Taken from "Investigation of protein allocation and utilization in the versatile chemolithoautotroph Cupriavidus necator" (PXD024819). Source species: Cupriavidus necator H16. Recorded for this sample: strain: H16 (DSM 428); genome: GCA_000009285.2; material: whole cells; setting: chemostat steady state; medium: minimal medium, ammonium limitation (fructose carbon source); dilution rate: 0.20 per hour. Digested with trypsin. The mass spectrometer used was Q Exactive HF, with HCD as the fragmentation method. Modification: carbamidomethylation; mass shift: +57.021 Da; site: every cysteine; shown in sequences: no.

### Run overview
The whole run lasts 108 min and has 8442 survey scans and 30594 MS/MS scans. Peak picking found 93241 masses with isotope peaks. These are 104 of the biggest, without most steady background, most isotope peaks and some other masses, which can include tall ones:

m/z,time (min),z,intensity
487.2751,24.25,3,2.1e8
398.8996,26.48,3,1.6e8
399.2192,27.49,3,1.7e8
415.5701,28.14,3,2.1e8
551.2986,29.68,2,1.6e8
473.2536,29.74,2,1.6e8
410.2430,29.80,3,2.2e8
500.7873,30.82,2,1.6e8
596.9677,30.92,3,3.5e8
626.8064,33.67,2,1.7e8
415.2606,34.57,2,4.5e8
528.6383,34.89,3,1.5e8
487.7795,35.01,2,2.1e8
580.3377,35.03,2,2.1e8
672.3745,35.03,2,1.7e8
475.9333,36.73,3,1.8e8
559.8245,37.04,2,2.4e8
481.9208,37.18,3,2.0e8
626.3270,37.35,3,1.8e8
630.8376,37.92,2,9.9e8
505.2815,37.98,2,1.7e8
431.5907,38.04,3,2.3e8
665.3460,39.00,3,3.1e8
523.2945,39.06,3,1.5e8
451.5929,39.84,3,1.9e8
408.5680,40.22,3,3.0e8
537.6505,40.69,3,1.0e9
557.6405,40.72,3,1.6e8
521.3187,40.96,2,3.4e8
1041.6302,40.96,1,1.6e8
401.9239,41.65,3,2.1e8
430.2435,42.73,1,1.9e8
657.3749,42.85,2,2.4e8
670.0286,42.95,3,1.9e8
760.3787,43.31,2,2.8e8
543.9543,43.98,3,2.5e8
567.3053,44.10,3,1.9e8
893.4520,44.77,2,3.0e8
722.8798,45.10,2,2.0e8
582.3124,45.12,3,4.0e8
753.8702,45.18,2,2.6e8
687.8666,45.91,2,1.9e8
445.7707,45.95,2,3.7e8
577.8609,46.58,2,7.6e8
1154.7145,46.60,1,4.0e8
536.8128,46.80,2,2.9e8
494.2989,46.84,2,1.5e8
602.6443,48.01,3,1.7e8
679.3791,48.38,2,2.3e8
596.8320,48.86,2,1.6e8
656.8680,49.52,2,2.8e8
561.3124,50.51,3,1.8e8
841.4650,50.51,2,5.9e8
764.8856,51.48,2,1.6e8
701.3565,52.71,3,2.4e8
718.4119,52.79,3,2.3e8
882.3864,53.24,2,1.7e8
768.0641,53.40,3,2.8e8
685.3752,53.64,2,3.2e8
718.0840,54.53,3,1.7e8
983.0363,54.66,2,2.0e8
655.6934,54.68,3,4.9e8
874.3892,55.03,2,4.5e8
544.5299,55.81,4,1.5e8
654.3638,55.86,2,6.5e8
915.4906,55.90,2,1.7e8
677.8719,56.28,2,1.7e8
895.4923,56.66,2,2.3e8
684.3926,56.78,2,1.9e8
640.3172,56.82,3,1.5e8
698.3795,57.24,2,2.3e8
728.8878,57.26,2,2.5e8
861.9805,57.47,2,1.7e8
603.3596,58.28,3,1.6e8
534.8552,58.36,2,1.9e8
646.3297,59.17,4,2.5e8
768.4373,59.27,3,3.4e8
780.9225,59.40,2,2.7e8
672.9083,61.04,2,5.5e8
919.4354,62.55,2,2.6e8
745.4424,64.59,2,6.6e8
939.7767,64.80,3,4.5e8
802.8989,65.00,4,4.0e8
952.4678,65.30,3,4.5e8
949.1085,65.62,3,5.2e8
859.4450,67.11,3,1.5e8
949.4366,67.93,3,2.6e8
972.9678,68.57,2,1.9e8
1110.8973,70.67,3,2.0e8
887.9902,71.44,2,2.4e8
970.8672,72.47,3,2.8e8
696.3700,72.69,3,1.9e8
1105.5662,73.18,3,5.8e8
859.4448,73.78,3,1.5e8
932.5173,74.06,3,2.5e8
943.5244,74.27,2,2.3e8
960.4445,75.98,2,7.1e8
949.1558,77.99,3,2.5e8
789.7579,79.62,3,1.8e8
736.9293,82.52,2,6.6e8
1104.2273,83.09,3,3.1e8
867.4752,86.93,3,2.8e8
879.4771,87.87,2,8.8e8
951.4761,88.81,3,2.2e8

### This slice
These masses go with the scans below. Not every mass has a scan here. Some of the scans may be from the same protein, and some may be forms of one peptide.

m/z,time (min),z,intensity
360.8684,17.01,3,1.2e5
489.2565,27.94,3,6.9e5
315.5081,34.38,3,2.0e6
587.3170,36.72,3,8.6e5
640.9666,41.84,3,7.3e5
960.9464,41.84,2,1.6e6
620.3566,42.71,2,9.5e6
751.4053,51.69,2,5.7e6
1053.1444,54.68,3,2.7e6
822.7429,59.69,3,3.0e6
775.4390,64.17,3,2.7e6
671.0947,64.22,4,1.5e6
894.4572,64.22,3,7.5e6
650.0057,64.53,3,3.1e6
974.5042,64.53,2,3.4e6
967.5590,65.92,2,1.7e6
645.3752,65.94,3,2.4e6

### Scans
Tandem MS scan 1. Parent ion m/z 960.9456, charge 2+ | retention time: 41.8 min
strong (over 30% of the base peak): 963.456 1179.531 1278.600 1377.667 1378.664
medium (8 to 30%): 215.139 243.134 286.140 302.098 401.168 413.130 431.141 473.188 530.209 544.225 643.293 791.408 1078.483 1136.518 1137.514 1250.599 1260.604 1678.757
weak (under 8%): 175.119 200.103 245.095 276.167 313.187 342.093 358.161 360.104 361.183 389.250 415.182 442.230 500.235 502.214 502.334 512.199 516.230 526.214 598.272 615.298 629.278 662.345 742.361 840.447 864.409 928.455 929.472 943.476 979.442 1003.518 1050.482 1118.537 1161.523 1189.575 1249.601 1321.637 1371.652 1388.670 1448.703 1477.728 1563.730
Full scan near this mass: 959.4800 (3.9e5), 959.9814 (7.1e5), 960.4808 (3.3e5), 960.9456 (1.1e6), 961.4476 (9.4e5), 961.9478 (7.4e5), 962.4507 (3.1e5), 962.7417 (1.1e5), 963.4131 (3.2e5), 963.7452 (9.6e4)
Top hit: IEDDAVVTDGDCELITR - 99%
Protein: Xaa-Pro aminopeptidase (pepQ, Q0KEB5)
Fragment assignments:
175.119 y1+
215.139 a2+
243.134 b2+
276.167 y2+
286.140 internal DAV
302.098 internal DDA
342.093 internal EDD-H2O
358.161 b3+
360.104 internal EDD
389.250 y3+
401.168 internal DDAV
431.141 internal EDDA
473.188 b4+
502.334 y4+
516.230 a5+
526.214 b5-H2O+
544.225 b5+
615.298 a6+
643.293 b6+
742.361 b7+
791.408 y6+
963.456 y8+
1078.483 y9+
1161.523 y10-H2O+
1179.531 y10+
1278.600 y11+
1377.667 y12+
1378.664 y12+ M+1
1448.703 y13+
1563.730 y14+
1678.757 y15+
Further peaks fit a co-eluting peptide: EIAQVGAISANSDTSIGER/2 at m/z 959.48, with y3+ 361.183, b4+ 442.230, y6+ 662.345, y8+ 864.409, y11+ 1136.518, y12+ 1249.601

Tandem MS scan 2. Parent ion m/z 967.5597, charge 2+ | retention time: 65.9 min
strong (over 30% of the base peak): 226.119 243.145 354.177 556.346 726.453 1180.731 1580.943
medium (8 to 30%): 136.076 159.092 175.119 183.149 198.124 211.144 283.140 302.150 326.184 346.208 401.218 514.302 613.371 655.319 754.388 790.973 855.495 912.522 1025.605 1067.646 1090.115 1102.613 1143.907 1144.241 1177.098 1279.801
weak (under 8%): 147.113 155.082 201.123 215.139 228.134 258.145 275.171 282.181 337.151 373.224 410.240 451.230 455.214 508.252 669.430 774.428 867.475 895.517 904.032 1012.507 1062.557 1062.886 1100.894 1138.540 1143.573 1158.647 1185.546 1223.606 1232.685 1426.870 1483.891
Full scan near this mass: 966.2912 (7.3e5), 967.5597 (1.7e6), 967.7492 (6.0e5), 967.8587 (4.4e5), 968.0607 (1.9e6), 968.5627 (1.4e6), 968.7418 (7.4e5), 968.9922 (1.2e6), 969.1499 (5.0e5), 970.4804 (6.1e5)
Top hit: AGPQPGFVIVLEGLPIAQK - 99%
Protein: Ribonuclease inhibitor (E6A55_16055, A0AAE6DI11)
Fragment assignments:
147.113 y1+
155.082 internal GP
183.149 internal LP-CO
198.124 a3+
211.144 internal LP
226.119 b3+
258.145 y2-NH3+
275.171 y2+
282.181 internal PIA
283.140 internal GPQ
302.150 internal PGF
326.184 a4+
337.151 b4-NH3+
346.208 y3+
354.177 b4+
401.218 internal PGFV
410.240 internal PIAQ
451.230 b5+
508.252 b6+
514.302 internal PGFVI
556.346 y5+
613.371 internal PGFVIV
655.319 b7+
669.430 y6+
726.453 y7+
754.388 b8+
790.973 y15++
855.495 y8+
867.475 b9+
1067.646 y10+
1180.731 y11+
1279.801 y12+
1426.870 y13+
1483.891 y14+
1580.943 y15+

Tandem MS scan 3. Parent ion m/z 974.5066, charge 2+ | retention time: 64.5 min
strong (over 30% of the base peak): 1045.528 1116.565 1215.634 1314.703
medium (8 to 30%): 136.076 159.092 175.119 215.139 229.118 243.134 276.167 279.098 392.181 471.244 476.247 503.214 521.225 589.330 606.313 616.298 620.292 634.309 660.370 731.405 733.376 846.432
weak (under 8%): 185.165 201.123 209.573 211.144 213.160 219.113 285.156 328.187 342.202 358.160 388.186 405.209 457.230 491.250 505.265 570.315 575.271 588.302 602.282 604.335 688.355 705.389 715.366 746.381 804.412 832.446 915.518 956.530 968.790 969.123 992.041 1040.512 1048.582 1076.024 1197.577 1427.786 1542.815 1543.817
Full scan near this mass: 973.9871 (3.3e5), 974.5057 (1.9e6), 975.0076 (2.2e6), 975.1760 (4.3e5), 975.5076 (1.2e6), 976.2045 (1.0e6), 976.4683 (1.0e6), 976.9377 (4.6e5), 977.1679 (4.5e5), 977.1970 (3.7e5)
Top hit: ELYDLVVAAQDAAIAETR - 99%
Protein: Xaa-Pro aminopeptidase (pepQ, Q0KEB5)
Fragment assignments:
136.076 immonium Y
175.119 y1+
185.165 internal LV-CO
201.123 internal DL-CO
213.160 internal LV
215.139 a2+
229.118 internal DL
243.134 b2+
276.167 y2+
279.098 internal YD
328.187 internal DLV
388.186 b3-H2O+
392.181 internal LYD
405.209 y3+
476.247 y4+
491.250 internal YDLV
503.214 b4-H2O+
505.265 internal LYDL
521.225 b4+
589.330 y5+
606.313 a5+
616.298 b5-H2O+
634.309 b5+
660.370 y6+
705.389 y14-H2O++
715.366 b6-H2O+
731.405 y7+
733.376 b6+
832.446 b7+
846.432 y8+
1045.528 y10+
1116.565 y11+
1215.634 y12+
1314.703 y13+
1427.786 y14+
1542.815 y15+
1543.817 y15+ M+1

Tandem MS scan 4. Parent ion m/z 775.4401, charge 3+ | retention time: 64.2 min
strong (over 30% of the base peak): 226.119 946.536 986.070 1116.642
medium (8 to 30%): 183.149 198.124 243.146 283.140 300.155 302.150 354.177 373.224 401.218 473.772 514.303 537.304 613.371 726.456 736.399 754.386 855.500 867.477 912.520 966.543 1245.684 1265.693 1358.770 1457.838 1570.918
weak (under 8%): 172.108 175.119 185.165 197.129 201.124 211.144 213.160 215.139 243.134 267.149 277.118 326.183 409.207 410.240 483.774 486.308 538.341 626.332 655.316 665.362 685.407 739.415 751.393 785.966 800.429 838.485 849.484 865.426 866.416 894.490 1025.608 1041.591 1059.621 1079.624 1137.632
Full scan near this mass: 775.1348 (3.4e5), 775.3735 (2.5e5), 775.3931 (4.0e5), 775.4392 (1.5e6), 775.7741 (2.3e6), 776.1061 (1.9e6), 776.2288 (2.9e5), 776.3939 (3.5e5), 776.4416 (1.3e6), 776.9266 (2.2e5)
Relative to scan 2, this peptide measures about 390.19 Da heavier. Shared peaks include that scan's b3+, b4+, b7+, b8+ and b9+. Shifted by that mass: scan 2's y1+ to 537.304 (y4+ here), y2+ to 665.362 (y5+ here), y3+ to 736.399 (y6+ here), y5+ to 946.536 (y8+ here), y6+ to 1059.621 (y9+ here).
Top hit: AGPQPGFVIVLEGLPIAQKFDK - 99%
Protein: Ribonuclease inhibitor (E6A55_16055, A0AAE6DI11)
Fragment assignments:
183.149 internal LP-CO
185.165 internal VI-CO
198.124 a3+
211.144 internal LP
213.160 internal VI
215.139 internal LE-CO
226.119 b3+
243.134 internal LE
283.140 internal GPQ
300.155 internal LEG
302.150 internal PGF
326.183 a4+
354.177 b4+
401.218 internal PGFV
409.207 y3+
410.240 internal PIAQ
473.772 y8++
514.303 internal PGFVI
537.304 y4+
613.371 internal PGFVIV
626.332 internal PQPGFV
655.316 b7+
665.362 y5+
685.407 internal PIAQKF
736.399 y6+
754.386 b8+
785.966 y14++
849.484 y7+
867.477 b9+
946.536 y8+
966.543 b10+
986.070 y18++
1059.621 y9+
1079.624 b11+
1116.642 y10+
1245.684 y11+
1265.693 b13+
1358.770 y12+
1457.838 y13+
1570.918 y14+

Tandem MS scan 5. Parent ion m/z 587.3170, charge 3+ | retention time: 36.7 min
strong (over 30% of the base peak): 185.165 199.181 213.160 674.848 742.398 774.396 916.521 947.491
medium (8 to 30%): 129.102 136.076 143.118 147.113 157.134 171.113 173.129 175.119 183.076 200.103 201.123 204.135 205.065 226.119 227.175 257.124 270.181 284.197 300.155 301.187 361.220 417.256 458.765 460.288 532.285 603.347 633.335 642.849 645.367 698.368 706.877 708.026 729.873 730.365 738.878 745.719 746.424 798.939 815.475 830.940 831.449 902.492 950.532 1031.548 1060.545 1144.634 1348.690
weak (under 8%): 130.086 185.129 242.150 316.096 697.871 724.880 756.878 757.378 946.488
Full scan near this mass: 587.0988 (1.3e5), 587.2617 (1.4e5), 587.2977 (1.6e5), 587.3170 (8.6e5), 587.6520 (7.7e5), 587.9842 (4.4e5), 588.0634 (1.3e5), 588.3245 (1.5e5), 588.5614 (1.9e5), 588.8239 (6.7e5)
Top hit: VLAQGM[+15.9949]LDTGLLDRNK - 99%
Protein: Xaa-Pro aminopeptidase (pepQ, Q0KEB5)
Fragment assignments:
129.102 y1-H2O+
130.086 y1-NH3+
143.118 internal GL-CO
147.113 y1+
157.134 internal LA-CO
171.113 internal GL
185.129 internal LA
185.165 a2+
199.181 internal LL-CO
200.103 internal AQ
205.065 internal GM[+15.9949]
213.160 b2+
227.175 internal LL
257.124 internal AQG
284.197 b3+
417.256 y3+
458.765 y8++
532.285 y4+
642.849 y12-CH4SO++
645.367 y5+
674.848 y12++
706.877 y13-CH4SO++
729.873 y13-H2O++
730.365 y13-NH3++
738.878 y13++
742.398 y14-CH4SO++
774.396 y14++
798.939 y15-CH4SO++
815.475 y7+
830.940 y15++
831.449 y15++ M+1
916.521 y8+
1031.548 y9+
1144.634 y10+
1348.690 y12+

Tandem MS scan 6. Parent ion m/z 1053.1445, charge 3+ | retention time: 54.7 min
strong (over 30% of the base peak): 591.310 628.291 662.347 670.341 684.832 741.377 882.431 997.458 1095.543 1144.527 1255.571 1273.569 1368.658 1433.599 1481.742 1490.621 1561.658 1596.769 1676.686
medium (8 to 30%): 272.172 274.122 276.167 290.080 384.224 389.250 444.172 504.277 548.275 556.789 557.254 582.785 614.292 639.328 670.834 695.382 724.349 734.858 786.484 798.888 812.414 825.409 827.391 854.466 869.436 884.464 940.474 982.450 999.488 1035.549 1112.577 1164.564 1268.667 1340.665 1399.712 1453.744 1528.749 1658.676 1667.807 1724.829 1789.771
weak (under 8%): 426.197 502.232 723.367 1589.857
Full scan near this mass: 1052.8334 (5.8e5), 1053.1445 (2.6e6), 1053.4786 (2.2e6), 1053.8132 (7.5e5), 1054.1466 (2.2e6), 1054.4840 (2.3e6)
Top hit: AGPAELRDGDLCLIDAGCEFDGYASDITR - 99%
Protein: Xaa-Pro aminopeptidase (pepQ, Q0KEB5)
Fragment assignments:
274.122 internal LC
276.167 y2+
290.080 internal CE
389.250 y3+
426.197 b5+
502.232 internal DLCL
504.277 y4+
548.275 b11++
591.310 y5+
628.291 b12++
662.347 y6+
684.832 b13++
695.382 b7+
741.377 b14++
798.888 b15++
825.409 y7+
882.431 y8+
982.450 b10+
997.458 y9+
1095.543 b11+
1144.527 y10+
1255.571 b12+
1273.569 y11+
1340.665 a13+
1368.658 b13+
1433.599 y12+
1453.744 a14+
1481.742 b14+
1490.621 y13+
1561.658 y14+
1596.769 b15+
1658.676 y15-H2O+
1667.807 b16+
1676.686 y15+
1724.829 b17+
1789.771 y16+

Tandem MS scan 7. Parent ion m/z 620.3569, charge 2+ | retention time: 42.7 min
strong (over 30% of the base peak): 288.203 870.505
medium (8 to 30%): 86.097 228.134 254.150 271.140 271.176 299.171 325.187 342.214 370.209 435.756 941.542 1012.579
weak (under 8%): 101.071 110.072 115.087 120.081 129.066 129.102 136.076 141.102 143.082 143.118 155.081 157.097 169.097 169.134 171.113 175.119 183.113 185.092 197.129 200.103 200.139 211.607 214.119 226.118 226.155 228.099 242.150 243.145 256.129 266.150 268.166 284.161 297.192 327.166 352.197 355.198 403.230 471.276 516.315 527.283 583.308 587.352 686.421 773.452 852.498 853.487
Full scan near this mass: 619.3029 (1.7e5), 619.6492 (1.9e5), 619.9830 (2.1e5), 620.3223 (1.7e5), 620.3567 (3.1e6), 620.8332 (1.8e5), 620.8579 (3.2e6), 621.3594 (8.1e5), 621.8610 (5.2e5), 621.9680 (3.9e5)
Top hit: AGVAAPSVALDIR - 50% / AGVAAPSVAIDIR - 50%
I/L variants: identical fragment masses.
Protein: Xaa-Pro aminopeptidase (pepQ, Q0KEB5)
Fragment assignments, assuming the first:
86.097 immonium L/I
101.071 a2+
115.087 internal AA-CO
129.066 b2+
129.102 internal GV-CO
141.102 internal AP-CO
143.082 internal AA
143.118 internal VA-CO
157.097 internal GV
169.097 internal AP
171.113 internal VA
175.119 y1+
185.092 internal PS
200.139 a3+
228.134 b3+
242.150 internal VAA
256.129 internal APS
266.150 internal PSV-H2O
271.176 y2-NH3+
284.161 internal PSV
288.203 y2+
299.171 b4+
327.166 internal AAPS
342.214 a5+
352.197 b5-H2O+
355.198 internal APSV
370.209 b5+
403.230 y3+
435.756 y8++
471.276 y9++
516.315 y4+
583.308 internal PSVALD
587.352 y5+
686.421 y6+
773.452 y7+
852.498 y8-H2O+
870.505 y8+
941.542 y9+
1012.579 y10+

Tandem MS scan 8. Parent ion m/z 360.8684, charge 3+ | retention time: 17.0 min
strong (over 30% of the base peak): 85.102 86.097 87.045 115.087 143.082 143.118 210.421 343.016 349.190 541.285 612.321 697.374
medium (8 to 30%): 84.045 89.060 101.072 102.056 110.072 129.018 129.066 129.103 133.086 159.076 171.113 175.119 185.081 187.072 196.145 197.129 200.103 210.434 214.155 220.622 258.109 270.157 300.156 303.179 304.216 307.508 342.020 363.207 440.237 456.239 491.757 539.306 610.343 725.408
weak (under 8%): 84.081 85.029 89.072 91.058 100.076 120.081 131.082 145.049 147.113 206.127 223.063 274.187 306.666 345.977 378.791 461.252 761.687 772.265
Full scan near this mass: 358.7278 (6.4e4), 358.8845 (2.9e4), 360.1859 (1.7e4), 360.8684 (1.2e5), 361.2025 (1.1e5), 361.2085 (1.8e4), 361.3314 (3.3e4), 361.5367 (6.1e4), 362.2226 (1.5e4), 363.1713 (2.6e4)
Top hit: AAQISAGAHVR - 99%
Protein: Xaa-Pro aminopeptidase (pepQ, Q0KEB5)
Fragment assignments:
84.045 immonium Q-NH3
86.097 immonium L/I
101.072 immonium Q
110.072 immonium H
115.087 a2+
143.082 b2+
175.119 y1+
200.103 internal AGA
206.127 y3++
270.157 y5++
274.187 y2+
349.190 y7++
461.252 y9-NH3++
539.306 y5+
610.343 y6+
697.374 y7+

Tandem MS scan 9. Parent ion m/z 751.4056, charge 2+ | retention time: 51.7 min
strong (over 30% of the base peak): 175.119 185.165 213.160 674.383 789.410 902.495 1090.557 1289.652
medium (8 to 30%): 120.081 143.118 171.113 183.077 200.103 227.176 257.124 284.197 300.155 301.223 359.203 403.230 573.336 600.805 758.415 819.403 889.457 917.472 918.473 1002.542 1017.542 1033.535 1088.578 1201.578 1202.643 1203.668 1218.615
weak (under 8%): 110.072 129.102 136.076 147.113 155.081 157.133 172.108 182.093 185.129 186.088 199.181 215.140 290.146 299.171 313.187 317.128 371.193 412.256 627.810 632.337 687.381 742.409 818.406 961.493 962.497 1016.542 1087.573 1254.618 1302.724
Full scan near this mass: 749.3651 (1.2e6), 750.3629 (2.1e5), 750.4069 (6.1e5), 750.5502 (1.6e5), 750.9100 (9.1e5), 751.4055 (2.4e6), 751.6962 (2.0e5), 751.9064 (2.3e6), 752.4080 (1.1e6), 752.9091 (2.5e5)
Relative to scan 5, the neutral mass is about 258.13 Da lighter. Recurring here: scan 5's b2+ and b3+. Shifted by that mass: scan 5's y12+ to 1090.557 (y10+ here).
Top hit: VLAQGMLDTGLLDR - 99%
Protein: Xaa-Pro aminopeptidase (pepQ, Q0KEB5)
Fragment assignments:
157.133 internal LA-CO
172.108 internal AQ-CO
175.119 y1+
185.129 internal LA
185.165 a2+
186.088 internal QG
199.181 internal LL-CO
200.103 internal AQ
213.160 b2+
227.176 internal LL
257.124 internal AQG
284.197 b3+
290.146 y2+
313.187 internal LAQ
317.128 internal QGM
403.230 y3+
412.256 b4+
573.336 y5+
600.805 y11-H2O++
674.383 y6+
789.410 y7+
902.495 y8+
1033.535 y9+
1090.557 y10+
1201.578 y11-NH3+
1218.615 y11+
1289.652 y12+
Further peaks fit a co-eluting peptide: GIEIAVVADLNTER/2 at m/z 750.41, with b2+ 171.113, b3+ 300.155, y5+ 632.337, y7+ 818.406, y8+ 917.472, y9+ 1016.542, y10+ 1087.573

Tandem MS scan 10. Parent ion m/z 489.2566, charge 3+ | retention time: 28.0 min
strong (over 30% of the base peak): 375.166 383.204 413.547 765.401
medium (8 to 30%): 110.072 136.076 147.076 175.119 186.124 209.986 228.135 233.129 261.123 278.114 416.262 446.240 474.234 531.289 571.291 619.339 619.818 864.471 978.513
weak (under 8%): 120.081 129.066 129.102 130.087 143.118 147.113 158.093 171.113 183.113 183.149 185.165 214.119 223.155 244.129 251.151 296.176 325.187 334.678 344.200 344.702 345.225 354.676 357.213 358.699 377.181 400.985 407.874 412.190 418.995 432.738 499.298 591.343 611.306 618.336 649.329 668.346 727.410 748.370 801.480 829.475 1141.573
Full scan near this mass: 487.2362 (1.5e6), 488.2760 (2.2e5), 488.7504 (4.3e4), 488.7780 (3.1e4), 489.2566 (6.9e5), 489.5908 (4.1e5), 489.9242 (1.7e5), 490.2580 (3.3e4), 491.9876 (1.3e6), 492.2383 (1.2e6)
Top hit: AGVPYNVPHDAAVR - 99%
Protein: Xaa-Pro aminopeptidase (pepQ, Q0KEB5)
Fragment assignments:
110.072 immonium H
129.066 b2+
136.076 immonium Y
143.118 internal AV-CO
158.093 y1-NH3+
171.113 internal AV
175.119 y1+
186.124 internal NV-CO
214.119 internal NV
228.135 b3+
233.129 internal PY-CO
261.123 internal PY
278.114 internal YN
325.187 b4+
334.678 y6++
345.225 y3+
375.166 internal PYN
377.181 internal YNV
383.204 y7++
413.547 y11+++
416.262 y4+
432.738 y8++
474.234 internal VPYN
531.289 y5+
571.291 y10++
611.306 y11-NH3++
619.818 y11++
668.346 y6+
748.370 y7-NH3+
765.401 y7+
864.471 y8+
978.513 y9+
1141.573 y10+

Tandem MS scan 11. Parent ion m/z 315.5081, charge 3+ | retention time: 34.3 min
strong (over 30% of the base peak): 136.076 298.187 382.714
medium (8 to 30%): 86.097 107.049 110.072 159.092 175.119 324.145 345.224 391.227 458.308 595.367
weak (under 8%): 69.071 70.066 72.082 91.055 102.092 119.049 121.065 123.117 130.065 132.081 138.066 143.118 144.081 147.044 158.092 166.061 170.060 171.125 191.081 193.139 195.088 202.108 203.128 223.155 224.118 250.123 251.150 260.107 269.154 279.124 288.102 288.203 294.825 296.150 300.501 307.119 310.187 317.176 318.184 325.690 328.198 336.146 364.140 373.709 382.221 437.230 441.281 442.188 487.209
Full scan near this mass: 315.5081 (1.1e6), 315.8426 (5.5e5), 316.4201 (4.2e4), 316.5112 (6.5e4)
Top hit: YWHIGIR - 99%
Protein: Xaa-Pro aminopeptidase (pepQ, Q0KEB5)
Fragment assignments:
86.097 immonium L/I
110.072 immonium H
136.076 immonium Y
158.092 y1-NH3+
159.092 immonium W
175.119 y1+
223.155 internal HI-CO
251.150 internal HI
288.203 y2+
296.150 internal WH-CO
298.187 y5++
324.145 internal WH
328.198 y3-NH3+
345.224 y3+
382.714 y6-NH3++
391.227 y6++
437.230 internal WHI
441.281 y4-NH3+
458.308 y4+
487.209 b3+
595.367 y5+

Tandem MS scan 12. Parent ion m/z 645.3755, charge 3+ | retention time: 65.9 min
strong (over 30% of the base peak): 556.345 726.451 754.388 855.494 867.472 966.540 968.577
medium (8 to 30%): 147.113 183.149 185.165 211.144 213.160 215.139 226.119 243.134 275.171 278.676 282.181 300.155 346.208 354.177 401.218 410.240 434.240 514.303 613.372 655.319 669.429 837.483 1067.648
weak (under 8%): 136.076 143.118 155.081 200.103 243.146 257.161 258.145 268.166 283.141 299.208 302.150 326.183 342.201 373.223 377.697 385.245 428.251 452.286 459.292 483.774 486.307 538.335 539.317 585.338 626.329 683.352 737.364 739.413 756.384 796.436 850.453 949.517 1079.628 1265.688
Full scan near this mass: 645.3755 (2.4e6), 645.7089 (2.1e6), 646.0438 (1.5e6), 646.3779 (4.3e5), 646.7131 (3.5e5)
The same neutral mass as scan 2, at another charge and at about the same time. The peaks in common include scan 2's y1+, y2+, y3+, y5+, y6+, y7+, y8+ and y10+.
Top hit: AGPQPGFVIVLEGLPIAQK - 99%
Protein: Ribonuclease inhibitor (E6A55_16055, A0AAE6DI11)
Fragment assignments:
147.113 y1+
155.081 internal GP
183.149 internal LP-CO
185.165 internal VI-CO
200.103 internal AQ
211.144 internal LP
213.160 internal VI
215.139 internal LE-CO
226.119 b3+
243.134 internal LE
257.161 y2-H2O+
258.145 y2-NH3+
268.166 internal GLP
275.171 y2+
278.676 y5++
282.181 internal PIA
283.141 internal GPQ
300.155 internal LEG
302.150 internal PGF
326.183 a4+
342.201 internal VLE
346.208 y3+
354.177 b4+
401.218 internal PGFV
410.240 internal PIAQ
428.251 y8++
459.292 y4+
514.303 internal PGFVI
539.317 y5-NH3+
556.345 y5+
613.372 internal PGFVIV
626.329 internal PQPGFV
655.319 b7+
669.429 y6+
726.451 y7+
737.364 b8-NH3+
754.388 b8+
837.483 y8-H2O+
850.453 b9-NH3+
855.494 y8+
867.472 b9+
949.517 b10-NH3+
966.540 b10+
968.577 y9+
1067.648 y10+
1079.628 b11+
1265.688 b13+

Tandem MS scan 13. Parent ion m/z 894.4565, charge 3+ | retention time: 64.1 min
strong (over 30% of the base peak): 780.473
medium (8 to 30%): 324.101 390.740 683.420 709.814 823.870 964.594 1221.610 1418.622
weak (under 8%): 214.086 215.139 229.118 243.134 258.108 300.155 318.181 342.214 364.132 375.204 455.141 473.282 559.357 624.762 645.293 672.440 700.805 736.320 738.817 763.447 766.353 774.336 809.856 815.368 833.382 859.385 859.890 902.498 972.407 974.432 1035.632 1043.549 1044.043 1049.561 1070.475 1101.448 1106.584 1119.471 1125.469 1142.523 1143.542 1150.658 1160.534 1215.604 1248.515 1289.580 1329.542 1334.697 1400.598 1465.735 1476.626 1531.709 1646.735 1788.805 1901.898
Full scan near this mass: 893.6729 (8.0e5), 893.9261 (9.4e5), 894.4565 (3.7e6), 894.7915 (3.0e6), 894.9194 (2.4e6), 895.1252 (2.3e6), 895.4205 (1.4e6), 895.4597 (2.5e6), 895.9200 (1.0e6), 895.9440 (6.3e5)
Top hit: AVFGFDEAHSVEEIDAALPPLLANR - 99%
Protein: Xaa-Pro aminopeptidase (pepQ, Q0KEB5)
Fragment assignments:
215.139 internal EI-CO
229.118 internal VE
243.134 internal EI
258.108 internal DAA
300.155 internal IDA
318.181 b3+
342.214 y6++
375.204 b4+
390.740 y7++
473.282 y4+
645.293 b12++
683.420 y6+
700.805 b13-H2O++
709.814 b13++
763.447 y7-NH3+
780.473 y7+
823.870 b15++
859.385 b16++
859.890 b16++ M+1
964.594 y9+
974.432 b9+
1035.632 y10+
1142.523 b11-H2O+
1150.658 y11+
1160.534 b11+
1289.580 b12+
1418.622 b13+
1531.709 b14+
1646.735 b15+
1788.805 b17+
1901.898 b18+

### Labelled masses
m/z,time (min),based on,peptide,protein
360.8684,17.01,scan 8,AAQISAGAHVR,pepQ
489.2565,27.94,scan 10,AGVPYNVPHDAAVR,pepQ
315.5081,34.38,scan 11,YWHIGIR,pepQ
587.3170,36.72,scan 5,VLAQGM[+15.9949]LDTGLLDRNK,pepQ
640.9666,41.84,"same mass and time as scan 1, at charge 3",IEDDAVVTDGDCELITR,pepQ
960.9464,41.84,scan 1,IEDDAVVTDGDCELITR,pepQ
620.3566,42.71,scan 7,AGVAAPSVALDIR (I or L uncertain),pepQ
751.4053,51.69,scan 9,VLAQGMLDTGLLDR,pepQ
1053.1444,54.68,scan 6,AGPAELRDGDLCLIDAGCEFDGYASDITR,pepQ
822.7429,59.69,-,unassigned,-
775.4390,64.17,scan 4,AGPQPGFVIVLEGLPIAQKFDK,Ribonuclease inhibitor (A0AAE6DI11)
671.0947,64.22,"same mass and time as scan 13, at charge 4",AVFGFDEAHSVEEIDAALPPLLANR,pepQ
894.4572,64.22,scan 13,AVFGFDEAHSVEEIDAALPPLLANR,pepQ
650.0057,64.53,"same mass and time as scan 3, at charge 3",ELYDLVVAAQDAAIAETR,pepQ
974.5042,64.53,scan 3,ELYDLVVAAQDAAIAETR,pepQ
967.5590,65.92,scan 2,AGPQPGFVIVLEGLPIAQK,Ribonuclease inhibitor (A0AAE6DI11)
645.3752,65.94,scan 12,AGPQPGFVIVLEGLPIAQK,Ribonuclease inhibitor (A0AAE6DI11)

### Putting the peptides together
- Scans 1, 3, 5, 6, 7, 8, 9, 10, 11 and 13: 10 peptides of Xaa-Pro aminopeptidase (pepQ, Q0KEB5). These scans cover residues 110-134, 164-176, 197-207, 256-284, 298-345 and 420-443 of its 467 residues.
- Scans 2, 4 and 12: 2 peptides of Ribonuclease inhibitor (E6A55_16055, A0AAE6DI11). These scans cover residues 153-174 of its 205 residues.